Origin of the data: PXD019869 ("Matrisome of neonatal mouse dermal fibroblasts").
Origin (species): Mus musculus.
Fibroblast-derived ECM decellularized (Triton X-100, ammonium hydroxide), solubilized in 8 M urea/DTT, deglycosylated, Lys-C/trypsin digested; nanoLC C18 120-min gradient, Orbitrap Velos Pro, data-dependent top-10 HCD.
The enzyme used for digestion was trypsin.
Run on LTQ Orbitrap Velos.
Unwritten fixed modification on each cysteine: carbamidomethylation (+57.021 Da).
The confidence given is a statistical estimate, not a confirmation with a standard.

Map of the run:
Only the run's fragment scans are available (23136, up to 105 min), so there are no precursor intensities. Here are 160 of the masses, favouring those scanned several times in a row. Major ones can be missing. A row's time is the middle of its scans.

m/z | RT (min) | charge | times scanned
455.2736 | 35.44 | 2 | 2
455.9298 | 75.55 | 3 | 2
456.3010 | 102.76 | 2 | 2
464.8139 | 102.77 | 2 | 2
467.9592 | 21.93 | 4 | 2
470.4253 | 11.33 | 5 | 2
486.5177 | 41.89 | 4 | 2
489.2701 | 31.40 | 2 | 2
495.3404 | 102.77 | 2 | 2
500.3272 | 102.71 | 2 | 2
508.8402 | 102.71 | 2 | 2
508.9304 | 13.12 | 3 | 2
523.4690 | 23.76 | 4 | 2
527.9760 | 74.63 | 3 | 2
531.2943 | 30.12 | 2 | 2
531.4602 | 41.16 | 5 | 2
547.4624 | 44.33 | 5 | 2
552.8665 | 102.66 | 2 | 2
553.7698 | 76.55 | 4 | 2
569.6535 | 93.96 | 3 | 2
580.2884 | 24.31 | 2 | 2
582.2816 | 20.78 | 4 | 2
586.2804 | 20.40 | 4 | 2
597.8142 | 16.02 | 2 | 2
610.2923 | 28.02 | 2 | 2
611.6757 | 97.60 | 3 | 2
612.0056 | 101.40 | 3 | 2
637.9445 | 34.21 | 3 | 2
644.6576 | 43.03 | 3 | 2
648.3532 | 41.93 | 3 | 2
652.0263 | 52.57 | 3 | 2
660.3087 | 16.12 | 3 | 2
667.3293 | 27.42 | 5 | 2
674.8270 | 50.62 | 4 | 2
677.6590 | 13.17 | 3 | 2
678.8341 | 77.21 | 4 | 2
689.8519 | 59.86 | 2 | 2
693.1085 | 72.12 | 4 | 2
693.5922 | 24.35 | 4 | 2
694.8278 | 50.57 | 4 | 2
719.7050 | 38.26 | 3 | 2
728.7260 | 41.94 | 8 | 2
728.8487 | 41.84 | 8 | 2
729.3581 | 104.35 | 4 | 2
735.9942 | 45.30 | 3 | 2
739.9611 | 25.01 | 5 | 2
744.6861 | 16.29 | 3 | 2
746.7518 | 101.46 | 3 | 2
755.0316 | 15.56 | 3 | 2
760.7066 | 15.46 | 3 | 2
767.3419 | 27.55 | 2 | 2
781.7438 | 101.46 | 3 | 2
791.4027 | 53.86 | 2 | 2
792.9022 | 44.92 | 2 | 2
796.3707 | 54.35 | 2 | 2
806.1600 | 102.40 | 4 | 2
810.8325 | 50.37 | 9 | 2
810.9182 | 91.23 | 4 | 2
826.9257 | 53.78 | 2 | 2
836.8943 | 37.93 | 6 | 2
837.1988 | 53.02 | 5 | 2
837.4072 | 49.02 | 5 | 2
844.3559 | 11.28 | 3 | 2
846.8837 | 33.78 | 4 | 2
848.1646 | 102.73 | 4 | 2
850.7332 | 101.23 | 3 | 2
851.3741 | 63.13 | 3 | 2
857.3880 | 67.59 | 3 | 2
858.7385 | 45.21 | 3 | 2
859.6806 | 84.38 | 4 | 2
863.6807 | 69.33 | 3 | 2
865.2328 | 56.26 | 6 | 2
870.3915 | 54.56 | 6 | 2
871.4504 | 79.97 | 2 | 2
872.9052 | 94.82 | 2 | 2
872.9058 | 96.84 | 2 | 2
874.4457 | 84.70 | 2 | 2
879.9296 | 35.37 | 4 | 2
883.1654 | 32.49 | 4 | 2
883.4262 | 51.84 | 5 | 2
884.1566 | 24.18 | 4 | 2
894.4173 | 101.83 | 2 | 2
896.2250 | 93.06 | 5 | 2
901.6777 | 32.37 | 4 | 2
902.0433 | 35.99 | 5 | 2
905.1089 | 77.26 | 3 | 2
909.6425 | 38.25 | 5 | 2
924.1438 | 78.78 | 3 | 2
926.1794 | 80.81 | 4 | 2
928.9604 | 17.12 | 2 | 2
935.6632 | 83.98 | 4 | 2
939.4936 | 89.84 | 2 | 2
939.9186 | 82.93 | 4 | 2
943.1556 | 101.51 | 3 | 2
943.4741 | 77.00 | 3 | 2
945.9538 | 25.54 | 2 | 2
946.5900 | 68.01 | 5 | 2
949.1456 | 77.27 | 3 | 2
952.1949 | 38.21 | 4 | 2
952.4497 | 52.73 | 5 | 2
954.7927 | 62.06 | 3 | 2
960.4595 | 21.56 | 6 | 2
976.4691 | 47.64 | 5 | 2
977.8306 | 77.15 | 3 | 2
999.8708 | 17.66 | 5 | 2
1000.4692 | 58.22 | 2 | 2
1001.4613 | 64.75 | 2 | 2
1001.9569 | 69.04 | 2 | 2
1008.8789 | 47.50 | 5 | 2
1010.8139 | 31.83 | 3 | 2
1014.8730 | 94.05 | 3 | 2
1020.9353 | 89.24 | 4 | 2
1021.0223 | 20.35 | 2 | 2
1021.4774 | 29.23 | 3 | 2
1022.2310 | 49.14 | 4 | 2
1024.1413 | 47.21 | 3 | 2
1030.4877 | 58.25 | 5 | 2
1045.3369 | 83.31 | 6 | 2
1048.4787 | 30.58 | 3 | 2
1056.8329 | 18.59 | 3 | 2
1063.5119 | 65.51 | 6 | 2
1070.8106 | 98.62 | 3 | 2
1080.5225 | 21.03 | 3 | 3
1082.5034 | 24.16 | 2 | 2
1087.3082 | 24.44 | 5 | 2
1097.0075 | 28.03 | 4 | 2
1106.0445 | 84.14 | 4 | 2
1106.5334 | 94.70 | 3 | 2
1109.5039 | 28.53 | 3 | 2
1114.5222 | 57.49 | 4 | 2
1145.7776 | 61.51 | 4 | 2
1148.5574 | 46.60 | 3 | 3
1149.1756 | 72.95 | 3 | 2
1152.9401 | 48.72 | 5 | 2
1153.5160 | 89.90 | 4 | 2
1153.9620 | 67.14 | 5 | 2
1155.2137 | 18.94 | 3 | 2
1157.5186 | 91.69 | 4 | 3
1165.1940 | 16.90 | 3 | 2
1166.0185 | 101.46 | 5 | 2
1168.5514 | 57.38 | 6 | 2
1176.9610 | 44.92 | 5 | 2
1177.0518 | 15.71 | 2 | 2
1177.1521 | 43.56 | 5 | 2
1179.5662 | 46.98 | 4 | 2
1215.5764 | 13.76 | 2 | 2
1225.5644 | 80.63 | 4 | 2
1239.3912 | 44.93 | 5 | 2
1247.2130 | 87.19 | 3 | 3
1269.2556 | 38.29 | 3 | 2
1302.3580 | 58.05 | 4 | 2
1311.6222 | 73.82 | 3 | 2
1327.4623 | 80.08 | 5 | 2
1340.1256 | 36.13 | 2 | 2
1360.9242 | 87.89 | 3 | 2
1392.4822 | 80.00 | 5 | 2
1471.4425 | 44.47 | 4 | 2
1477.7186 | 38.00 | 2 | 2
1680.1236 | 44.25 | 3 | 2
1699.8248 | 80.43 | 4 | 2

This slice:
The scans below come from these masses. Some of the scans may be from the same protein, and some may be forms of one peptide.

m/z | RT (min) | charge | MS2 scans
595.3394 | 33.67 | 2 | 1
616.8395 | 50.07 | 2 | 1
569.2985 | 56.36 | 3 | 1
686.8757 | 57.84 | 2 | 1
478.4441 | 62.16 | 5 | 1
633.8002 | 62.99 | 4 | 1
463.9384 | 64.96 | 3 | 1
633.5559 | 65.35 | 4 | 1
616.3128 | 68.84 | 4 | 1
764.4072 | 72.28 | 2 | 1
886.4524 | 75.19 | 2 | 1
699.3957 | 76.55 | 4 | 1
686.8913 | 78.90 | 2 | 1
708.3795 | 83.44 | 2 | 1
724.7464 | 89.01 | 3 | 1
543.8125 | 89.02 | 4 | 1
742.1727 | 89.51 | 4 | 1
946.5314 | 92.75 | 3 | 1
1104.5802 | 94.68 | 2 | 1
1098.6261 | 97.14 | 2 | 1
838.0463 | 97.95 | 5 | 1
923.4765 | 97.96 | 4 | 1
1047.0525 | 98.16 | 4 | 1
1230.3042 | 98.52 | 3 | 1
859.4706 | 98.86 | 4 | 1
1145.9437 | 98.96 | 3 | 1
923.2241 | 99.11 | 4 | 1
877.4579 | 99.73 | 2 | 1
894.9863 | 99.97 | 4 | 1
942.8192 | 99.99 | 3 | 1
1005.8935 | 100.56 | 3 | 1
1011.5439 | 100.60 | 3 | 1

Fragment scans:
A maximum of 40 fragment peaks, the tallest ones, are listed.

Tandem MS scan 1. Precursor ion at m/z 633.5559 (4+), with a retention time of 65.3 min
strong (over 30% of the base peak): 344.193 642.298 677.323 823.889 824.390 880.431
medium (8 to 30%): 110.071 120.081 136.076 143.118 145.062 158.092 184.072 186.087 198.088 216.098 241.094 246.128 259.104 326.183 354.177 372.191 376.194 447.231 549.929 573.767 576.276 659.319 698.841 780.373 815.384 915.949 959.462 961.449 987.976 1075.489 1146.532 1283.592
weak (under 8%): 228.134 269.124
Putative peptide: GGSGLNAGSALSYIHANHFTEAGGSR
Match confidence: 99%
Protein: Collagen alpha-3(VI) chain (Col6a3, E9PWQ3)
Matched peaks: {"824.390": "y8+", "823.889": "y15++", "642.298": "y12++", "677.323": "y7+", "880.431": "y16++", "344.193": "a5+", "241.094": "b4-H2O+", "447.231": "y5+", "987.976": "y19++", "1146.532": "y11+", "158.092": "y1-NH3+", "186.087": "int. NA", "780.373": "y14++", "1283.592": "y12+", "1075.489": "y10+", "576.276": "y6+", "698.841": "y13++", "198.088": "int. AGS-H2O", "961.449": "y9+", "110.071": "imm(H)", "915.949": "y17++", "120.081": "imm(F)", "136.076": "imm(Y)", "376.194": "y4+", "959.462": "y18++", "354.177": "b5-H2O+", "259.104": "b4+", "372.191": "b5+", "216.098": "int. AGS", "145.062": "int. GS", "184.072": "b3-H2O+", "573.767": "y11++", "228.134": "int. LN"}

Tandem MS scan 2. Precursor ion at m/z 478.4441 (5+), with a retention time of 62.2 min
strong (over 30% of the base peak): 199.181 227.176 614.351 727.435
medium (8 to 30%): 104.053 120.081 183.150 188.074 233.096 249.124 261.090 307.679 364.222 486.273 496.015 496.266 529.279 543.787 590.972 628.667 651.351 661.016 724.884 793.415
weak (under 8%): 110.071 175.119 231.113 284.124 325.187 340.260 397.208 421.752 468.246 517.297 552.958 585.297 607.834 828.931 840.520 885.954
Putative peptide: MEFPLNAHFSKDEVQNAVRR
Match confidence: 99%
Protein: Collagen alpha-3(VI) chain (Col6a3, E9PWQ3)
Matched peaks: {"120.081": "imm(F)", "724.884": "y12++", "628.667": "y16+++", "661.016": "y17+++", "233.096": "a2+", "651.351": "y11++", "590.972": "y15+++", "261.090": "b2+", "104.053": "imm(M)", "529.279": "y13+++", "543.787": "y9++", "793.415": "y13++", "486.273": "y8++", "885.954": "y15++", "421.752": "y7++", "828.931": "y14++", "607.834": "y10++", "552.958": "y14+++", "175.119": "y1+", "110.071": "imm(H)", "325.187": "int. PLN"}

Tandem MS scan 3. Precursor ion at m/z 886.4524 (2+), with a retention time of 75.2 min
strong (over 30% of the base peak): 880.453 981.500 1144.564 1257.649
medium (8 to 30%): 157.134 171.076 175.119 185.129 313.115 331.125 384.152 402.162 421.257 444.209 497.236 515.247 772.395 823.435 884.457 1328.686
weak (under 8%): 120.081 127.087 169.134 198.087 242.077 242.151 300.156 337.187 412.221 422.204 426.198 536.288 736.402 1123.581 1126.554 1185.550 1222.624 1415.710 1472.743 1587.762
Putative peptide: ALN[Deamidated]GSALYTGSSLDFVR
Match confidence: 99%
Protein: Collagen alpha-3(VI) chain (Col6a3, E9PWQ3)
Matched peaks: {"1144.564": "y10+", "981.500": "y9+", "1257.649": "y11+", "880.453": "y8+", "421.257": "y3+", "1328.686": "y12+", "157.134": "a2+", "497.236": "b6-H2O+", "515.247": "b6+", "175.119": "y1+", "185.129": "b2+", "444.209": "b5+", "331.125": "int. N[Deamidated]GSA", "823.435": "y7+", "426.198": "b5-H2O+", "1587.762": "y15+", "1472.743": "y14+", "1415.710": "y13+", "1126.554": "y10-H2O+", "736.402": "y6+", "536.288": "y4+", "120.081": "imm(F)", "300.156": "b3+"}

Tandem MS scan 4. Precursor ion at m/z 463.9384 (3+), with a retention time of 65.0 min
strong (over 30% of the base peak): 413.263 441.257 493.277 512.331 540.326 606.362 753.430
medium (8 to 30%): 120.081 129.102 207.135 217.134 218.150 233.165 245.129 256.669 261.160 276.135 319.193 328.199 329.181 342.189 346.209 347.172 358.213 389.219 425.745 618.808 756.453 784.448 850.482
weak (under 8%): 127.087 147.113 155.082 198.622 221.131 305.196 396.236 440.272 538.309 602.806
Putative peptide: QRGVVPFIFQAK
Match confidence: 99%
Protein: Collagen alpha-3(VI) chain (Col6a3, E9PWQ3)
Matched peaks: {"540.326": "b5+", "441.257": "b4+", "512.331": "a5+", "493.277": "y4+", "606.362": "y5+", "413.263": "a4+", "753.430": "y6+", "217.134": "int. PF-CO", "245.129": "int. PF", "850.482": "y7+", "784.448": "b7+", "218.150": "y2+", "276.135": "int. FQ", "425.745": "y7++", "129.102": "y1-H2O+", "120.081": "imm(F)", "319.193": "b6++", "346.209": "y3+", "756.453": "a7+", "329.181": "y3-NH3+", "328.199": "y3-H2O+", "358.213": "int. PFI", "261.160": "int. FI", "389.219": "int. IFQ", "342.189": "b3+", "233.165": "int. FI-CO", "347.172": "int. FQA", "147.113": "y1+", "221.131": "b4++"}

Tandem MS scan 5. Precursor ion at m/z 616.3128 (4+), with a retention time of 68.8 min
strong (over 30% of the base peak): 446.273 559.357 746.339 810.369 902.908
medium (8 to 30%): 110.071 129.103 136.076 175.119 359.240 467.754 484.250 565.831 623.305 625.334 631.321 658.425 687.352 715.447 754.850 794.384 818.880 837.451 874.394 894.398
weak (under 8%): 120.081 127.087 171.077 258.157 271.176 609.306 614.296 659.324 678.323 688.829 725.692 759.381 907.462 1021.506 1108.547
Putative peptide: TRPEFYLNSHMDQQGVISAIR
Match confidence: 99%
Protein: Collagen alpha-3(VI) chain (Col6a3, E9PWQ3)
Matched peaks: {"559.357": "y5+", "446.273": "y4+", "902.908": "b15++", "810.369": "b13++", "746.339": "b12++", "715.447": "y7+", "794.384": "b6+", "631.321": "b5+", "894.398": "b15-NH3++", "136.076": "imm(Y)", "175.119": "y1+", "359.240": "y3+", "658.425": "y6+", "484.250": "b4+", "874.394": "b14++", "110.071": "imm(H)", "623.305": "b10++", "907.462": "b7+", "1108.547": "b9+", "688.829": "b11++", "1021.506": "b8+", "614.296": "b5-NH3+", "271.176": "y2-NH3+", "120.081": "imm(F)", "258.157": "b2+"}

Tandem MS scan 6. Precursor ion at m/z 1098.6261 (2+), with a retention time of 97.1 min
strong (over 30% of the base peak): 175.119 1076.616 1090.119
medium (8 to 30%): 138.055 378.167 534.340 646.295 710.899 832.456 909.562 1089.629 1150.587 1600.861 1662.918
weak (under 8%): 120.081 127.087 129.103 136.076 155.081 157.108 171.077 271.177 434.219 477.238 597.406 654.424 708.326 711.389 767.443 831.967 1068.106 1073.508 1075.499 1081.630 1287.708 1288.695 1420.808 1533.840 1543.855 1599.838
Putative peptide: RLTLLGGPTPNTGAALEFVLR
Match confidence: 90%
Protein: Collagen alpha-3(VI) chain (Col6a3, E9PWQ3)
Matched peaks: {"1090.119": "parent-NH3++", "1076.616": "y10+", "175.119": "y1+", "534.340": "y4+", "1089.629": "parent-H2O++", "1662.918": "b17+", "710.899": "b15++", "909.562": "b9+", "1599.838": "y16+", "1420.808": "b15+", "1287.708": "y12+", "271.177": "y2-NH3+", "767.443": "b16++", "654.424": "b6+", "120.081": "imm(F)", "127.087": "int. GP-CO", "597.406": "b5+", "831.967": "b17++", "157.108": "y1-H2O+", "155.081": "int. GP"}

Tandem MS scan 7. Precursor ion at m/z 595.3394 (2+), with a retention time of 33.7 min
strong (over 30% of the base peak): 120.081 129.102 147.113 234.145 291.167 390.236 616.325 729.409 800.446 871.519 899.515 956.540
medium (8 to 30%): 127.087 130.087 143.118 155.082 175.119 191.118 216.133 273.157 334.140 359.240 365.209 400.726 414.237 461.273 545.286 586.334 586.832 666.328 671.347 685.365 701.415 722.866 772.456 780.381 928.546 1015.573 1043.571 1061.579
Putative peptide: RGSIMALAVGSK
Match confidence: 99%
Protein: Collagen alpha-3(VI) chain (Col6a3, E9PWQ3)
Matched peaks: {"800.446": "b8+", "291.167": "y3+", "871.519": "a9+", "729.409": "b7+", "616.325": "b6+", "234.145": "y2+", "899.515": "b9+", "147.113": "y1+", "956.540": "b10+", "129.102": "y1-H2O+", "390.236": "y4+", "772.456": "a8+", "586.832": "parent-NH3++", "365.209": "b7++", "1043.571": "b11+", "586.334": "parent-H2O++", "400.726": "b8++", "130.087": "y1-NH3+", "701.415": "a7+", "1015.573": "a11+", "461.273": "y5+", "545.286": "b5+", "273.157": "y3-H2O+", "928.546": "a10+", "216.133": "y2-H2O+"}

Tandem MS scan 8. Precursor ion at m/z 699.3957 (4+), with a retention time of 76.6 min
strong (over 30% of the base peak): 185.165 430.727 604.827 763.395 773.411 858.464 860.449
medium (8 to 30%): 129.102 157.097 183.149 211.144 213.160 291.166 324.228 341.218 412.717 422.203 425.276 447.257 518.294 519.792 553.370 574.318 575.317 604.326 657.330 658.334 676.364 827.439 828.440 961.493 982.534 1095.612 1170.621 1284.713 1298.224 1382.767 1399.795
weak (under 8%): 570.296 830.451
Putative peptide: VIQLNREELSSLKPILTPSTGAGVGSK
Match confidence: 99%
Protein: Collagen alpha-3(VI) chain (Col6a3, E9PWQ3)
Matched peaks: {"860.449": "y10+", "185.165": "a2+", "430.727": "y10++", "763.395": "y9+", "129.102": "y1-H2O+", "575.317": "y7+", "676.364": "y8+", "1382.767": "b12+", "213.160": "b2+", "1284.713": "y14+", "183.149": "int. PI-CO", "447.257": "y5+", "211.144": "int. PI", "982.534": "b8+", "1095.612": "b9+", "324.228": "int. PIL", "341.218": "b3+", "291.166": "y3+", "518.294": "y6+", "961.493": "y11+", "157.097": "int. GV", "425.276": "int. PILT"}

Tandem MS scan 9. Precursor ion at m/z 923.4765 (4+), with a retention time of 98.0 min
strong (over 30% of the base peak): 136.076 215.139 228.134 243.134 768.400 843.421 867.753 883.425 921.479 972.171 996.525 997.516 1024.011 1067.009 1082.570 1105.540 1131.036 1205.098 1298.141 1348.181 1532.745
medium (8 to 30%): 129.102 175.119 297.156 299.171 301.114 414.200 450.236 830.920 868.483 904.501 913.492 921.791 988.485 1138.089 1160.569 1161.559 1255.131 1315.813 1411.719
Putative peptide: LEIGQDLVQVSVAQYADTVKPEFYLN[Deamidated]SYTNKR as its M+1 isotope
Match confidence: 85%
Protein: Collagen alpha-3(VI) chain (Col6a3, E9PWQ3)
Matched peaks: {"243.134": "b2+", "1532.745": "y12+", "883.425": "y7+", "768.400": "y6+", "1205.098": "y20++", "1105.540": "y18++", "215.139": "a2+", "996.525": "b9+", "1298.141": "y22++", "1024.011": "y17++", "228.134": "int. VQ", "136.076": "imm(Y)", "299.171": "int. IGQ", "988.485": "y16++", "414.200": "int. IGQD", "830.920": "y13++", "175.119": "y1+", "868.483": "b8+", "301.114": "int. GQD", "1160.569": "y19-H2O++", "1411.719": "y24++"}

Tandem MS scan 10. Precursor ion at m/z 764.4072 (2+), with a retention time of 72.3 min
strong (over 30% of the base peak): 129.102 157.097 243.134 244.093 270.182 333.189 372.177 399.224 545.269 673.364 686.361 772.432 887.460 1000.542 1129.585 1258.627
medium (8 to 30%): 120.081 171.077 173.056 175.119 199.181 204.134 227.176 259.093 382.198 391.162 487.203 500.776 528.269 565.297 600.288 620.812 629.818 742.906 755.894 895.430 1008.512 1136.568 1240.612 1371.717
Putative peptide: [Carbamyl]-IIEELDVKPDGTR
Match confidence: 85%
Protein: Collagen alpha-3(VI) chain (Col6a3, E9PWQ3)
Matched peaks: {"545.269": "y5+", "887.460": "y8+", "333.189": "y3+", "1258.627": "y11+", "772.432": "y7+", "673.364": "y6+", "1000.542": "y9+", "129.102": "a1+", "270.182": "b2+", "157.097": "b1+", "1129.585": "y10+", "399.224": "b3+", "372.177": "int. IEE", "243.134": "int. IE", "686.361": "y12++", "528.269": "b4+", "259.093": "int. EE", "755.894": "parent-NH3++", "629.818": "y11++", "565.297": "y10++", "173.056": "int. DG", "175.119": "y1+", "500.776": "y9++", "1240.612": "y11-H2O+", "620.812": "y11-H2O++", "1371.717": "y12+", "487.203": "int. EELD"}

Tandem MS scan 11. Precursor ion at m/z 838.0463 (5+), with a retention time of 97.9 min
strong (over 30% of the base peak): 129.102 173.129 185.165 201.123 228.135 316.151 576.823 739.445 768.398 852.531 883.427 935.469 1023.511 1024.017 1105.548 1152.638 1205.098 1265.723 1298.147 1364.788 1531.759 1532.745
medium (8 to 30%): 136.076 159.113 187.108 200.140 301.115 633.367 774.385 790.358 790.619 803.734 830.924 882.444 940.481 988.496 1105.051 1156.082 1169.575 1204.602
Putative peptide: VIQRLEIGQDLVQVSVAQYADTVKPEFYLN[Deamidated]SYTNKR
Match confidence: 75%
Protein: Collagen alpha-3(VI) chain (Col6a3, E9PWQ3), if the peptide is right
Matched peaks: {"1152.638": "b10+", "1105.548": "y18++", "576.823": "b10++", "852.531": "b7+", "1205.098": "y20++", "1298.147": "y22++", "739.445": "b6+", "228.135": "int. VQ", "1024.017": "y17++", "1265.723": "b11+", "1532.745": "y12+", "173.129": "int. TV-CO", "1364.788": "b12+", "201.123": "int. TV", "883.427": "y7+", "316.151": "int. DTV", "768.398": "y6+", "185.165": "a2+", "1169.575": "y19++", "200.140": "int. VQ-CO", "301.115": "int. GQD", "988.496": "y16++", "803.734": "y20+++", "633.367": "b11++", "187.108": "int. VS", "136.076": "imm(Y)", "830.924": "y13++", "159.113": "int. VS-CO"}

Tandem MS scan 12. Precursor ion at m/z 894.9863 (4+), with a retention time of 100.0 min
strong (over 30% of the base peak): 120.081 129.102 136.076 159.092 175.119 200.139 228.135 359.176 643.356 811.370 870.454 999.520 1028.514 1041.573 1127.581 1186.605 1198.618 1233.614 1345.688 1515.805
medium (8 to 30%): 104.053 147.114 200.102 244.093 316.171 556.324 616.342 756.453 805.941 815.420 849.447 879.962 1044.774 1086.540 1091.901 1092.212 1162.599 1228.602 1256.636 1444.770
Putative peptide: SLPSLPQQLIQPLTTYVSGGVQEVPLSQPESKR
Match confidence: 60%
Protein: Collagen alpha-3(VI) chain (Col6a3, E9PWQ3), if the peptide is right
Matched peaks: {"1041.573": "y9+", "175.119": "y1+", "136.076": "imm(Y)", "616.342": "y5+", "805.941": "y15++", "849.447": "y16++"}

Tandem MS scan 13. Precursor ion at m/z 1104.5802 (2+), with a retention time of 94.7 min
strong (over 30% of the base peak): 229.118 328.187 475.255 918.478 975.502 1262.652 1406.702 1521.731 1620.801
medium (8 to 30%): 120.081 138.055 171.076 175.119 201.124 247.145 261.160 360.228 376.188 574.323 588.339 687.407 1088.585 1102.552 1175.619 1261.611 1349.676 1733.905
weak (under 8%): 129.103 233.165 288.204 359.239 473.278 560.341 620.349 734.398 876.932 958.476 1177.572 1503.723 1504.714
Putative peptide: DIVFLVDGSSSLGPSNFNAIR
Match confidence: 90%
Protein: Collagen alpha-3(VI) chain (Col6a3, E9PWQ3)
Matched peaks: {"975.502": "y9+", "328.187": "b3+", "475.255": "b4+", "1521.731": "y15+", "1406.702": "y14+", "918.478": "y8+", "229.118": "b2+", "1620.801": "y16+", "1262.652": "y12+", "1175.619": "y11+", "1088.585": "y10+", "588.339": "b5+", "175.119": "y1+", "1349.676": "y13+", "201.124": "a2+", "360.228": "int. IVF", "247.145": "int. VF", "261.160": "int. FL", "687.407": "b6+", "1102.552": "b11-H2O+", "120.081": "imm(F)", "620.349": "y5+", "958.476": "y9-NH3+", "233.165": "int. FL-CO", "560.341": "a5+", "1504.714": "y15-NH3+", "1503.723": "y15-H2O+", "359.239": "y3+", "734.398": "y6+", "288.204": "y2+"}

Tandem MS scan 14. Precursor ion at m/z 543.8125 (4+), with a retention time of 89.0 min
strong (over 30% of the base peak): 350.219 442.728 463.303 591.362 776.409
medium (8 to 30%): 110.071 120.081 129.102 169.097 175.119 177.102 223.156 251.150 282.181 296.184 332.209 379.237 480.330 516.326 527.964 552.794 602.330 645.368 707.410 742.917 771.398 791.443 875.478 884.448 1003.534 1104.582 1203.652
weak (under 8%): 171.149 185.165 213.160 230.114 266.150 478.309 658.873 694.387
Putative peptide: HIVLQPPAIVTQVMEVNKR
Match confidence: 99%
Protein: Collagen alpha-3(VI) chain (Col6a3, E9PWQ3)
Matched peaks: {"463.303": "b4+", "591.362": "b5+", "776.409": "y6+", "350.219": "b3+", "251.150": "b2+", "1104.582": "y9+", "791.443": "y14++", "223.156": "a2+", "742.917": "y13++", "875.478": "y7+", "645.368": "y5+", "110.071": "imm(H)", "282.181": "int. PAI", "169.097": "int. PA", "1203.652": "y10+", "332.209": "b3-H2O+", "527.964": "y14+++", "1003.534": "y8+", "175.119": "y1+", "552.794": "y9++", "516.326": "y4+", "602.330": "y10++", "296.184": "b5++", "379.237": "int. PPAI", "694.387": "y12++", "658.873": "y11++", "213.160": "int. IV", "230.114": "int. TQ", "266.150": "int. PPA", "185.165": "int. IV-CO"}

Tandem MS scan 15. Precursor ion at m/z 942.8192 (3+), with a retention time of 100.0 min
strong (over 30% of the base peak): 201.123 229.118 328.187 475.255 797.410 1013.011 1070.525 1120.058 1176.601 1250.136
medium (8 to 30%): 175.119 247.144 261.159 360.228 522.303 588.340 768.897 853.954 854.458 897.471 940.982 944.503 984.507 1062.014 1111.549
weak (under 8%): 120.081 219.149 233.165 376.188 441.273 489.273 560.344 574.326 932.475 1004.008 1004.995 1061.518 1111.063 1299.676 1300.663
Relative to scan 13, the neutral mass is about 618.29 Da heavier. Recurring here: scan 13's b2+, b3+, b4+, b5+ and y1+.
Putative peptide: DIVFLVDGSSSLGPSNFNAIRDFVTR
Match confidence: 99%
Protein: Collagen alpha-3(VI) chain (Col6a3, E9PWQ3)
Matched peaks: {"1070.525": "y20++", "1013.011": "y19++", "1120.058": "y21++", "328.187": "b3+", "229.118": "b2+", "475.255": "b4+", "797.410": "y14++", "1176.601": "y22++", "201.123": "a2+", "1250.136": "y23++", "940.982": "y17++", "522.303": "y4+", "984.507": "y18++", "854.458": "y15++ 13C", "588.340": "b5+", "853.954": "y15++", "897.471": "y16++", "768.897": "y13++", "261.159": "int. FL", "247.144": "int. VF", "1062.014": "y20-NH3++", "360.228": "int. IVF", "1111.549": "y21-NH3++", "175.119": "y1+", "560.344": "a5+", "233.165": "int. FL-CO", "120.081": "imm(F)", "219.149": "int. VF-CO", "1111.063": "y21-H2O++", "1061.518": "y20-H2O++", "1299.676": "y24++", "1004.008": "y19-H2O++", "932.475": "y17-NH3++"}

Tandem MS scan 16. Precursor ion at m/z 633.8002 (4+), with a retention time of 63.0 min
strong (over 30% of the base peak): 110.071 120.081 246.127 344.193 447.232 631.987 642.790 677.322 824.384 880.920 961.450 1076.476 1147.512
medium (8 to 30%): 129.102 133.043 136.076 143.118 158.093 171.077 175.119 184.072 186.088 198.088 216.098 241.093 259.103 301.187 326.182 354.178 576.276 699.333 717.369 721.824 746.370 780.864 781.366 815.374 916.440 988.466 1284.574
Compared with scan 1, this peptide measures about 0.98 Da heavier. Shared peaks include scan 1's b4+, y5+, y6+, y7+, y8+ and y9+. Moved by the same mass, divided by the ion's charge: scan 1's y10+ to 1076.476, y11+ to 1147.512, y12+ to 1284.574, y12++ to 642.790, y13++ to 699.333.
Putative peptide: GGSGLNAGSALSYIHAN[Deamidated]HFTEAGGSR
Match confidence: 98%
Protein: Collagen alpha-3(VI) chain (Col6a3, E9PWQ3)
Matched peaks: {"824.384": "y8+", "642.790": "y12++", "961.450": "y9+", "677.322": "y7+", "1076.476": "y10+", "120.081": "imm(F)", "1147.512": "y11+", "880.920": "y16++", "447.232": "y5+", "110.071": "imm(H)", "988.466": "y19++", "158.093": "y1-NH3+", "186.088": "int. NA", "198.088": "int. AGS-H2O", "241.093": "b4-H2O+", "576.276": "y6+", "781.366": "y14++ 13C", "1284.574": "y12+", "780.864": "y14++", "699.333": "y13++", "815.374": "y15-H2O++", "136.076": "imm(Y)", "175.119": "y1+", "354.178": "b5-H2O+", "916.440": "y17++", "259.103": "b4+", "216.098": "int. AGS", "184.072": "b3-H2O+"}

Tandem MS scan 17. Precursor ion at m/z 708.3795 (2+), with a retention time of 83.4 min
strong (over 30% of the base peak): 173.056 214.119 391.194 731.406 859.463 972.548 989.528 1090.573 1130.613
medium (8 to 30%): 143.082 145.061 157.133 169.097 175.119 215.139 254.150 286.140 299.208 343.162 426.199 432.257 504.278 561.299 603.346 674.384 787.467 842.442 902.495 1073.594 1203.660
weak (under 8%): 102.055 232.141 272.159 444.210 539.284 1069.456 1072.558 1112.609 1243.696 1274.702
Putative peptide: [Carbamyl]-ELGTIQQVISER
Match confidence: 90%
Protein: Collagen alpha-3(VI) chain (Col6a3, E9PWQ3)
Matched peaks: {"859.463": "y7+", "173.056": "b1+", "391.194": "y3+", "731.406": "y6+", "972.548": "y8+", "1130.613": "y10+", "504.278": "y4+", "175.119": "y1+", "426.199": "b4-H2O+", "603.346": "y5+", "286.140": "b2+", "1073.594": "y9+", "254.150": "int. LGT-H2O", "343.162": "b3+", "842.442": "y7-NH3+", "215.139": "int. TI", "145.061": "a1+", "1243.696": "y11+", "539.284": "b5-H2O+", "272.159": "int. LGT", "444.210": "b4+", "102.055": "imm(E)"}

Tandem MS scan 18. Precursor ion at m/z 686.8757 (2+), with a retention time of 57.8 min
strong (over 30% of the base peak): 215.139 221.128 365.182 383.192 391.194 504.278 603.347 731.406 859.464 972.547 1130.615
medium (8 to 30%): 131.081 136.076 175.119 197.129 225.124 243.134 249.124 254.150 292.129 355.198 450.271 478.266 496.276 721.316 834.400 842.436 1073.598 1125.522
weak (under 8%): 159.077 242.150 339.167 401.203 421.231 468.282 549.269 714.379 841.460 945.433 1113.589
Relative to scan 17, the neutral mass is about 43.01 Da lighter. The peaks in common include scan 17's y3+, y4+, y5+, y6+, y7+, y8+, y9+ and y10+. Shifted by that mass: scan 17's b2+ to 243.134, b4+ to 401.203.
Putative peptide: ELGTIQQVISER
Match confidence: 99%
Protein: Collagen alpha-3(VI) chain (Col6a3, E9PWQ3)
Matched peaks: {"859.464": "y7+", "1130.615": "y10+", "731.406": "y6+", "215.139": "a2+", "972.547": "y8+", "391.194": "y3+", "383.192": "b4-H2O+", "504.278": "y4+", "603.347": "y5+", "842.436": "y7-NH3+", "225.124": "b2-H2O+", "175.119": "y1+", "1073.598": "y9+", "243.134": "b2+", "131.081": "int. GT-CO", "478.266": "y8-NH3++", "496.276": "b5-H2O+", "401.203": "b4+", "242.150": "int. IQ", "714.379": "y6-NH3+", "421.231": "y7-H2O++", "159.077": "int. GT", "841.460": "y7-H2O+", "1113.589": "y10-NH3+"}

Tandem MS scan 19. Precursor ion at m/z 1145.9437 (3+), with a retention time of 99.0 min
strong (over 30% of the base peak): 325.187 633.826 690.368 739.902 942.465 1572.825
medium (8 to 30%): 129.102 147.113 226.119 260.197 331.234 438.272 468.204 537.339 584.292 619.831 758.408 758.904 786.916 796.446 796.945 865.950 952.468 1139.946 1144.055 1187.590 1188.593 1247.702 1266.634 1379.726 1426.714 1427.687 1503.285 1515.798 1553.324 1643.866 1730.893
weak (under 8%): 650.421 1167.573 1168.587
Putative peptide: AGGSRVEEGVPQVLVLISAGPSSDEIRDSVVALK as its M+1 isotope
Match confidence: 90%
Protein: Collagen alpha-3(VI) chain (Col6a3, E9PWQ3)
Matched peaks: {"942.465": "b10+", "633.826": "b13++", "690.368": "b14++", "739.902": "b15++", "1572.825": "y15+", "325.187": "int. VPQ", "584.292": "b12++", "1515.798": "y14+", "226.119": "int. PQ", "1730.893": "y17+", "1266.634": "b13+", "438.272": "int. PQVL", "331.234": "y3+", "786.916": "y15++", "796.945": "b16++ 13C", "758.904": "y14++ 13C", "147.113": "y1+", "758.408": "y14++", "260.197": "y2+", "537.339": "int. PQVLV", "1643.866": "y16+", "1139.946": "parent-NH3+++", "865.950": "y17++", "796.446": "b16++", "129.102": "y1-H2O+", "1379.726": "b14+", "1503.285": "b30++", "650.421": "int. PQVLVL", "1167.573": "b12+"}

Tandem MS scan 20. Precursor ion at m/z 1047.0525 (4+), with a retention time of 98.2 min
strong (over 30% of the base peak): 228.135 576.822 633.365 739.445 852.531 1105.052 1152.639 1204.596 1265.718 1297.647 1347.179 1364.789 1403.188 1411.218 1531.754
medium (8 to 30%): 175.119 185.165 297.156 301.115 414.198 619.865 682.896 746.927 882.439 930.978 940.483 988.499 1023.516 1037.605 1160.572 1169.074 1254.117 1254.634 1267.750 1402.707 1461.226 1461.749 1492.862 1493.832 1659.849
Putative peptide: VIQRLEIGQDLVQVSVAQYADTVKPEFYLNSYTNKR
Match confidence: 90%
Protein: Collagen alpha-3(VI) chain (Col6a3, E9PWQ3)
Matched peaks: {"1152.639": "b10+", "1531.754": "y12+", "1297.647": "y22++", "576.822": "b10++", "1204.596": "y20++", "1364.789": "b12+", "852.531": "b7+", "1265.718": "b11+", "739.445": "b6+", "633.365": "b11++", "1411.218": "y24++", "1347.179": "y23++", "1105.052": "y18++", "228.135": "int. VQ", "1023.516": "y17++", "1169.074": "y19++", "682.896": "b12++", "301.115": "int. GQD", "1659.849": "y13+", "185.165": "a2+", "175.119": "y1+", "1402.707": "y24-NH3++", "1254.117": "y21++", "746.927": "b13++", "882.439": "y7+", "1037.605": "b9+", "1160.572": "y19-NH3++", "1492.862": "b13+", "414.198": "int. IGQD"}

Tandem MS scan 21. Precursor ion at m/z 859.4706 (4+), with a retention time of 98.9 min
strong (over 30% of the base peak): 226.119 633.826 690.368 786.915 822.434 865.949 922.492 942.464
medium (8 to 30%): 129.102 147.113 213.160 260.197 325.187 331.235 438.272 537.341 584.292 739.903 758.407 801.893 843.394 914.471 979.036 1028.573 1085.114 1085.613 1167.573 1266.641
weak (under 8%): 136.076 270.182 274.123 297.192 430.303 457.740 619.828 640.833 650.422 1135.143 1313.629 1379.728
Putative peptide: AGGSRVEEGVPQVLVLISAGPSSDEIRDSVVALK
Match confidence: 90%
Protein: Collagen alpha-3(VI) chain (Col6a3, E9PWQ3)
Matched peaks: {"942.464": "b10+", "786.915": "y15++", "633.826": "b13++", "865.949": "y17++", "922.492": "y18++", "226.119": "int. PQ", "822.434": "y16++", "690.368": "b14++", "325.187": "int. VPQ", "979.036": "y19++", "584.292": "b12++", "914.471": "a10+", "758.407": "y14++", "1028.573": "y20++", "739.903": "b15++", "438.272": "int. PQVL", "1167.573": "b12+", "1085.613": "y21++ 13C", "260.197": "y2+", "147.113": "y1+", "331.235": "y3+", "537.341": "int. PQVLV", "1266.641": "b13+", "843.394": "b9+", "213.160": "int. VL", "129.102": "y1-H2O+", "1085.114": "y21++", "1379.728": "b14+", "650.422": "int. PQVLVL", "270.182": "int. VVA", "430.303": "y4+"}

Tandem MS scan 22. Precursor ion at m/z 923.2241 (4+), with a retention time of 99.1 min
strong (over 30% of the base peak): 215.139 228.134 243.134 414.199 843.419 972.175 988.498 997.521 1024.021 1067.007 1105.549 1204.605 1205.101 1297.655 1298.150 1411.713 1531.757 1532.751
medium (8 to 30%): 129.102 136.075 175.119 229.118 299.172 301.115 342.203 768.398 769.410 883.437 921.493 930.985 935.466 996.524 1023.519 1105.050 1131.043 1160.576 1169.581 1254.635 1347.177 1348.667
Putative peptide: LEIGQDLVQVSVAQYADTVKPEFYLN[Deamidated]SYTNKR
Match confidence: 95%
Protein: Collagen alpha-3(VI) chain (Col6a3, E9PWQ3)
Matched peaks: {"243.134": "b2+", "1298.150": "y22++", "1532.751": "y12+", "1205.101": "y20++", "1105.549": "y18++", "215.139": "a2+", "1024.021": "y17++", "414.199": "int. IGQD", "228.134": "int. VQ", "988.498": "y16++", "1411.713": "y24++", "301.115": "int. GQD", "1169.581": "y19++", "769.410": "b7+", "136.075": "imm(Y)", "883.437": "y7+", "229.118": "int. DL", "768.398": "y6+", "1160.576": "y19-H2O++", "1254.635": "y21++", "175.119": "y1+", "930.985": "y15++", "299.172": "int. IGQ"}

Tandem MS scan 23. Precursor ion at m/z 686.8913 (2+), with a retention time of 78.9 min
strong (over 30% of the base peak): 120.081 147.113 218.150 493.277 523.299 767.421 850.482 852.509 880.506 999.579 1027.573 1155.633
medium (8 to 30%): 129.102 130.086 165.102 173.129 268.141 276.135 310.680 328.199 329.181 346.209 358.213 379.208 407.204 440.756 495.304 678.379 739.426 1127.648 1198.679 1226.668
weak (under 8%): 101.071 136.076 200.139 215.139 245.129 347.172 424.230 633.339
Against scan 4, the neutral mass is about 17.03 Da lighter. Recurring here: scan 4's y1+, y2+, y3+, y4+ and y7+. Moved by the same mass, divided by the ion's charge: scan 4's b4+ to 424.230, b5+ to 523.299, b6++ to 310.680, b7+ to 767.421.
Putative peptide: [Gln->pyro-Glu]-QRGVVPFIFQAK
Match confidence: 99%
Protein: Collagen alpha-3(VI) chain (Col6a3, E9PWQ3)
Matched peaks: {"880.506": "b8+", "767.421": "b7+", "523.299": "b5+", "1027.573": "b9+", "120.081": "imm(F)", "852.509": "a8+", "218.150": "y2+", "493.277": "y4+", "1155.633": "b10+", "850.482": "y7+", "999.579": "a9+", "147.113": "y1+", "129.102": "y1-H2O+", "276.135": "int. FQ", "329.181": "y3-NH3+", "495.304": "a5+", "1198.679": "a11+", "328.199": "y3-H2O+", "346.209": "y3+", "130.086": "y1-NH3+", "310.680": "b6++", "1226.668": "b11+", "739.426": "a7+", "268.141": "b2+", "407.204": "b4-NH3+", "358.213": "int. PFI", "678.379": "parent-NH3++", "440.756": "b8++", "200.139": "y2-H2O+", "633.339": "int. PFIFQ", "347.172": "int. FQA", "101.071": "imm(Q)", "424.230": "b4+", "245.129": "int. PF"}

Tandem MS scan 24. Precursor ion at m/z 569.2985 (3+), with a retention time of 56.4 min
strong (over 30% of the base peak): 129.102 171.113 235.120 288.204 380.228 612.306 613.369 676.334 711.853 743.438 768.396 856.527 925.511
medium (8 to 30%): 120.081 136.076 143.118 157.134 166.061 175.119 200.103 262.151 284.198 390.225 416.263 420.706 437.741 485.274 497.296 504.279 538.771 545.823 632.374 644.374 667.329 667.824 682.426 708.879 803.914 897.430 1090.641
Putative peptide: VAIAQFSDDVRLESR
Match confidence: 99%
Protein: Collagen alpha-3(VI) chain (Col6a3, E9PWQ3)
Matched peaks: {"711.853": "y12++", "768.396": "y13++", "380.228": "y6++", "612.306": "y10++", "676.334": "y11++", "171.113": "b2+", "504.279": "y4+", "262.151": "y2+", "143.118": "a2+", "803.914": "y14++", "667.824": "y11-NH3++", "437.741": "y7++", "120.081": "imm(F)", "175.119": "y1+", "538.771": "y9++", "284.198": "b3+", "667.329": "y11-H2O++", "200.103": "int. AQ"}
Probable co-eluting peptide: KAGKLDPHLVLDQLR (3+), giving y2+ 288.204, y3+ 416.263, b6+ 613.369, y5+ 644.374, y6+ 743.438, y7+ 856.527, y9+ 1090.641

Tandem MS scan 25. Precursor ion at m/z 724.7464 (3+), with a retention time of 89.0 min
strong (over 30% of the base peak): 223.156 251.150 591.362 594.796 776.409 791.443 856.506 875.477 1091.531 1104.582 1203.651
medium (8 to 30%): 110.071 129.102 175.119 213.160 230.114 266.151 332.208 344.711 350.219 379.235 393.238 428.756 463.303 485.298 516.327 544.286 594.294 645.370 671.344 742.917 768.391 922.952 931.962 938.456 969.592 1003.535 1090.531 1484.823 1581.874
Same neutral mass as scan 14, in a different charge state and at about the same time. The peaks in common include scan 14's y5+, y6+, y7+, y8+, y9+, y10+, y13++ and y14++.
Putative peptide: HIVLQPPAIVTQVMEVNKR
Match confidence: 99%
Protein: Collagen alpha-3(VI) chain (Col6a3, E9PWQ3)
Matched peaks: {"791.443": "y14++", "591.362": "b5+", "1104.582": "y9+", "223.156": "a2+", "776.409": "y6+", "251.150": "b2+", "875.477": "y7+", "856.506": "b8+", "1203.651": "y10+", "1003.535": "y8+", "969.592": "b9+", "110.071": "imm(H)", "344.711": "b6++", "266.151": "int. PPA", "350.219": "b3+", "332.208": "b3-H2O+", "379.235": "int. PPAI", "463.303": "b4+", "428.756": "b8++", "175.119": "y1+", "1581.874": "y14+", "645.370": "y5+", "393.238": "b7++", "1484.823": "y13+", "516.327": "y4+", "230.114": "int. TQ", "485.298": "b9++", "544.286": "y9-NH3++", "742.917": "y13++", "213.160": "int. IV"}

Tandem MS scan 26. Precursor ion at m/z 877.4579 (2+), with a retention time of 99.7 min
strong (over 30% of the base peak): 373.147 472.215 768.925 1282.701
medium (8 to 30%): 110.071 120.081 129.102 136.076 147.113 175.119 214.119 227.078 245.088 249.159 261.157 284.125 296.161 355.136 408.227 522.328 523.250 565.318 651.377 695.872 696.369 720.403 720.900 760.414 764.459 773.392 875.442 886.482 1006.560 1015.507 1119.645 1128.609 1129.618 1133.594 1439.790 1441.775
Putative peptide: [Carbamyl]-GGSQVYIGNALEYVLK
Match confidence: 85%
Protein: Collagen alpha-3(VI) chain (Col6a3, E9PWQ3)
Matched peaks: {"373.147": "b4+", "1282.701": "y11+", "472.215": "b5+", "136.076": "imm(Y)", "1006.560": "y9+", "129.102": "y1-H2O+", "355.136": "b4-H2O+", "522.328": "y4+", "1119.645": "y10+", "227.078": "b3-H2O+", "147.113": "y1+", "651.377": "y5+", "245.088": "b3+", "764.459": "y6+"}

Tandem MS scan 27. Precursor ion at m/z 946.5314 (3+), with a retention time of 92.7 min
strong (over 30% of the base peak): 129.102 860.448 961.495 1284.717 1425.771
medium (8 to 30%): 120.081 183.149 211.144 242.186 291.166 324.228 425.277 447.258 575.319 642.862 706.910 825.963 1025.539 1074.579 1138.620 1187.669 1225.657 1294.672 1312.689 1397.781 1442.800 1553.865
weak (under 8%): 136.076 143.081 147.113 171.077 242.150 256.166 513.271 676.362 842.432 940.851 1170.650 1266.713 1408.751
Against scan 8, the neutral mass is about 43.02 Da heavier. The peaks in common include that scan's y3+, y5+, y7+, y8+, y10+, y11+ and y14+. Shifted by that mass: that scan's b8+ to 1025.539, b9+ to 1138.620, b12+ to 1425.771.
Putative peptide: [Carbamyl]-VIQLNREELSSLKPILTPSTGAGVGSK
Match confidence: 85%
Protein: Collagen alpha-3(VI) chain (Col6a3, E9PWQ3)
Matched peaks: {"1284.717": "y14+", "129.102": "y1-H2O+", "860.448": "y10+", "1425.771": "b12+", "961.495": "y11+", "1074.579": "y12+", "1312.689": "b11+", "1553.865": "b13+", "1397.781": "a12+", "1025.539": "b8+", "183.149": "int. PI-CO", "825.963": "b14++", "1138.620": "b9+", "211.144": "int. PI", "1294.672": "b11-H2O+", "242.186": "int. LK", "706.910": "y15++", "324.228": "int. PIL", "291.166": "y3+", "1187.669": "y13+", "1225.657": "b10+", "447.258": "y5+", "642.862": "y14++", "575.319": "y7+", "425.277": "int. PILT", "256.166": "b2+", "143.081": "b1+", "1266.713": "y14-H2O+", "1408.751": "b12-NH3+", "676.362": "y8+", "147.113": "y1+", "513.271": "b8++", "842.432": "y10-H2O+", "242.150": "int. IQ", "940.851": "parent-NH3+++"}

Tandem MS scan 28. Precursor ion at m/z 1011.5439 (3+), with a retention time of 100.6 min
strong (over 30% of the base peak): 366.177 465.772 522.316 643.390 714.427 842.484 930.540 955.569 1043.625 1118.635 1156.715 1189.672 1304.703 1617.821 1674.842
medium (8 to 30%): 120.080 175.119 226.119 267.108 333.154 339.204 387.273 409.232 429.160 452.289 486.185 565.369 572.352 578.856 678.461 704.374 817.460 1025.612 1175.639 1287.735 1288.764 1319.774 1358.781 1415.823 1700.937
Putative peptide: EHVPQLLLLLMAGPSEDAYLQAANALVR
Match confidence: 90%
Close rivals: HEVPQLLLLLMAGPSEDAYLQAANALVR (prob. 5%)
The order of two neighbouring residues is in doubt.
Protein: Collagen alpha-3(VI) chain (Col6a3, E9PWQ3)
Matched peaks (top candidate): {"842.484": "y8+", "955.569": "y9+", "714.427": "y7+", "930.540": "b8+", "1043.625": "b9+", "1118.635": "y10+", "1156.715": "b10+", "643.390": "y6+", "1617.821": "y15+", "522.316": "b9++", "465.772": "b8++", "1674.842": "y16+", "1304.703": "y12+", "366.177": "b3+", "1189.672": "y11+", "175.119": "y1+", "817.460": "b7+", "572.352": "y5+", "1358.781": "b12+", "1287.735": "b11+", "578.856": "b10++", "704.374": "b6+", "565.369": "int. PQLLL", "429.160": "int. PSED", "267.108": "b2+", "409.232": "b7++", "226.119": "int. PQ", "387.273": "y3+", "339.204": "int. PQL", "1025.612": "b9-H2O+", "1415.823": "b13+", "452.289": "int. PQLL"}

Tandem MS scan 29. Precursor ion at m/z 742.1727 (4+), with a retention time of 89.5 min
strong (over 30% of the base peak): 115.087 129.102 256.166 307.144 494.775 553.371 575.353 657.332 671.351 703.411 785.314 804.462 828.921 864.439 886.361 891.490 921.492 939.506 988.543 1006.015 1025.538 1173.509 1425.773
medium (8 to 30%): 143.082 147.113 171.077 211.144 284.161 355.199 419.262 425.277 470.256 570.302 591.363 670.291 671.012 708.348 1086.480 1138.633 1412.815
Putative peptide: [Carbamyl]-VIQLNREELSSLKPILTPSTGAGVGSKK
Match confidence: 40%
Protein: Collagen alpha-3(VI) chain (Col6a3, E9PWQ3), if the peptide is right
Matched peaks: {"988.543": "y11+", "494.775": "y11++", "703.411": "y8+", "129.102": "y1-H2O+", "891.490": "y10+", "1425.773": "b12+", "575.353": "y6+", "804.462": "y9+", "256.166": "b2+", "115.087": "a1+", "1025.538": "b8+", "143.082": "b1+", "419.262": "y4+", "211.144": "int. PI", "425.277": "int. PILT", "1138.633": "b9+", "1412.815": "y15+", "147.113": "y1+"}

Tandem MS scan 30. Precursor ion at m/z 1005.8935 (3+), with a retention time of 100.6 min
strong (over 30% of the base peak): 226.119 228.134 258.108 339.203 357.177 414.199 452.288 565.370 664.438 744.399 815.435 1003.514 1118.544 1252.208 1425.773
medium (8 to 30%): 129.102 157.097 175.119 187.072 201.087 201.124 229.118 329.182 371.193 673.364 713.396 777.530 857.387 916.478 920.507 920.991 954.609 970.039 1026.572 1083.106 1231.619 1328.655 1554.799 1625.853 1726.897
Putative peptide: [Carbamyl]-IAEGVPQLLIVLTAEPSGDDVRGPSVVLK
Match confidence: 90%
Protein: Collagen alpha-3(VI) chain (Col6a3, E9PWQ3)
Matched peaks: {"414.199": "b4+", "1425.773": "y14+", "258.108": "int. AEG", "339.203": "int. PQL", "1252.208": "y24++", "357.177": "b3+", "452.288": "int. PQLL", "664.438": "int. PQLLIV", "226.119": "int. PQ", "565.370": "int. PQLLI", "228.134": "b2+", "129.102": "a1+", "157.097": "b1+", "954.609": "y9+", "1625.853": "y16+", "329.182": "a3+", "713.396": "y14++", "1726.897": "y17+", "1554.799": "y15+", "201.087": "int. AE", "920.507": "y18++", "970.039": "y19++", "1026.572": "y20++", "1083.106": "y21++", "187.072": "int. EG"}

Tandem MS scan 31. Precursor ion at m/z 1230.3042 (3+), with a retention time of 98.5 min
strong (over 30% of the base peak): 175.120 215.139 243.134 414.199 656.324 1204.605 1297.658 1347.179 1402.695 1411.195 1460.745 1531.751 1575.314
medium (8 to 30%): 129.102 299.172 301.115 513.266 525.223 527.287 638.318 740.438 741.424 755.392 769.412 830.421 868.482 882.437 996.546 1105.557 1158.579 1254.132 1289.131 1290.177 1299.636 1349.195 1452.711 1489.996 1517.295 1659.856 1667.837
Against scan 22, the neutral mass is about 0.98 Da lighter. Recurring here: scan 22's b2+, b7+ and y1+. Shifted by that mass, divided by the ion's charge: scan 22's y12+ to 1531.751, y20++ to 1204.605, y21++ to 1254.132, y22++ to 1297.658, y24++ to 1411.195.
Putative peptide: LEIGQDLVQVSVAQYADTVKPEFYLNSYTNKR
Match confidence: 90%
Protein: Collagen alpha-3(VI) chain (Col6a3, E9PWQ3)
Matched peaks: {"243.134": "b2+", "1531.751": "y12+", "1297.658": "y22++", "1411.195": "y24++", "414.199": "int. IGQD", "1347.179": "y23++", "1460.745": "y25++", "1204.605": "y20++", "656.324": "b6+", "1402.695": "y24-NH3++", "215.139": "a2+", "175.120": "y1+", "1659.856": "y13+", "299.172": "int. IGQ", "301.115": "int. GQD", "830.421": "y13++", "1517.295": "y26++", "1289.131": "y22-NH3++", "1158.579": "y9+", "769.412": "b7+", "882.437": "y7+", "868.482": "b8+", "1452.711": "b26-NH3++", "996.546": "b9+", "1254.132": "y21++", "638.318": "b6-H2O+"}

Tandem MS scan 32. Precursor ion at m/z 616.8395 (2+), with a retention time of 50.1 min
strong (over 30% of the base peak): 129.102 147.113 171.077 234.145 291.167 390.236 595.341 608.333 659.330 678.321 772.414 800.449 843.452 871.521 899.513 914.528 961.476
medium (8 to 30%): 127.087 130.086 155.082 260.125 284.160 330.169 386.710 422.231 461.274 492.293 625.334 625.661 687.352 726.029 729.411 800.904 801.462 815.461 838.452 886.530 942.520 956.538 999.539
Putative peptide: [Carbamyl]-RGSIMALAVGSK
Match confidence: 30%
Protein: Collagen alpha-3(VI) chain (Col6a3, E9PWQ3), if the peptide is right
Matched peaks: {"291.167": "y3+", "843.452": "b8+", "659.330": "b6+", "390.236": "y4+", "129.102": "y1-H2O+", "147.113": "y1+", "234.145": "y2+", "772.414": "b7+", "914.528": "a9+", "608.333": "parent-NH3++", "942.520": "b9+", "386.710": "b7++", "999.539": "b10+", "461.274": "y5+", "815.461": "a8+", "130.086": "y1-NH3+", "422.231": "b8++", "330.169": "b6++"}

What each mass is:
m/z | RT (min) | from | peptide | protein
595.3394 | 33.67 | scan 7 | RGSIMALAVGSK | Col6a3
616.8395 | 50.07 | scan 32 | [Carbamyl]-RGSIMALAVGSK (only a guess) | Col6a3, if the peptide is right
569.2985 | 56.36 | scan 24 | VAIAQFSDDVRLESR | Col6a3
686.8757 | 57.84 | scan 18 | ELGTIQQVISER | Col6a3
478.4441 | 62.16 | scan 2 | MEFPLNAHFSKDEVQNAVRR | Col6a3
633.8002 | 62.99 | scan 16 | GGSGLNAGSALSYIHAN[Deamidated]HFTEAGGSR | Col6a3
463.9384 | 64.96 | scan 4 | QRGVVPFIFQAK | Col6a3
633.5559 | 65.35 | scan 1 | GGSGLNAGSALSYIHANHFTEAGGSR | Col6a3
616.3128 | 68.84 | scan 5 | TRPEFYLNSHMDQQGVISAIR | Col6a3
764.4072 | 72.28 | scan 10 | [Carbamyl]-IIEELDVKPDGTR | Col6a3
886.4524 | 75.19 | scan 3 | ALN[Deamidated]GSALYTGSSLDFVR | Col6a3
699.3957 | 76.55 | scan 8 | VIQLNREELSSLKPILTPSTGAGVGSK | Col6a3
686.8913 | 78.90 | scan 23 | [Gln->pyro-Glu]-QRGVVPFIFQAK | Col6a3
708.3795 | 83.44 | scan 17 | [Carbamyl]-ELGTIQQVISER | Col6a3
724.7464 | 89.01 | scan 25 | HIVLQPPAIVTQVMEVNKR | Col6a3
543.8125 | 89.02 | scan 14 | HIVLQPPAIVTQVMEVNKR | Col6a3
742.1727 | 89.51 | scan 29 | [Carbamyl]-VIQLNREELSSLKPILTPSTGAGVGSKK (only a guess) | Col6a3, if the peptide is right
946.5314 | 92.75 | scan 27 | [Carbamyl]-VIQLNREELSSLKPILTPSTGAGVGSK | Col6a3
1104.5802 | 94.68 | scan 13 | DIVFLVDGSSSLGPSNFNAIR | Col6a3
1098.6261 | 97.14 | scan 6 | RLTLLGGPTPNTGAALEFVLR | Col6a3
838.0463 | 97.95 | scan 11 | VIQRLEIGQDLVQVSVAQYADTVKPEFYLN[Deamidated]SYTNKR (uncertain) | Col6a3, if the peptide is right
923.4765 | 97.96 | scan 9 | LEIGQDLVQVSVAQYADTVKPEFYLN[Deamidated]SYTNKR as its M+1 isotope | Col6a3
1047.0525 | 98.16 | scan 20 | VIQRLEIGQDLVQVSVAQYADTVKPEFYLNSYTNKR | Col6a3
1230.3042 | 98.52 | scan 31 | LEIGQDLVQVSVAQYADTVKPEFYLNSYTNKR | Col6a3
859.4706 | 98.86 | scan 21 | AGGSRVEEGVPQVLVLISAGPSSDEIRDSVVALK | Col6a3
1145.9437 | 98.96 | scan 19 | AGGSRVEEGVPQVLVLISAGPSSDEIRDSVVALK as its M+1 isotope | Col6a3
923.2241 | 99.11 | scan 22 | LEIGQDLVQVSVAQYADTVKPEFYLN[Deamidated]SYTNKR | Col6a3
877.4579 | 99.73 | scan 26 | [Carbamyl]-GGSQVYIGNALEYVLK | Col6a3
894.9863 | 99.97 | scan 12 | SLPSLPQQLIQPLTTYVSGGVQEVPLSQPESKR (uncertain) | Col6a3, if the peptide is right
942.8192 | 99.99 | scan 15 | DIVFLVDGSSSLGPSNFNAIRDFVTR | Col6a3
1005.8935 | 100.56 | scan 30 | [Carbamyl]-IAEGVPQLLIVLTAEPSGDDVRGPSVVLK | Col6a3
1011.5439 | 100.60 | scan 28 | EHVPQLLLLLMAGPSEDAYLQAANALVR | Col6a3

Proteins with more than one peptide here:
- Scans 1, 2, 3, 4, 5, 6, 7, 8, 9, 10, 13, 14, 15, 16, 17, 18, 19, 20, 21, 22, 23, 24, 25, 26, 27, 28, 30 and 31: 20 peptides of Collagen alpha-3(VI) chain (Col6a3, E9PWQ3). These scans cover residues 336-369, 425-505, 516-532, 573-584, 712-737, 740-767, 861-888, 964-975, 1073-1114, 1125-1153, 1190-1228, 1279-1298 and 1303-1318 of its 3284 residues. Scans 11, 12, 29 and 32 may belong here too.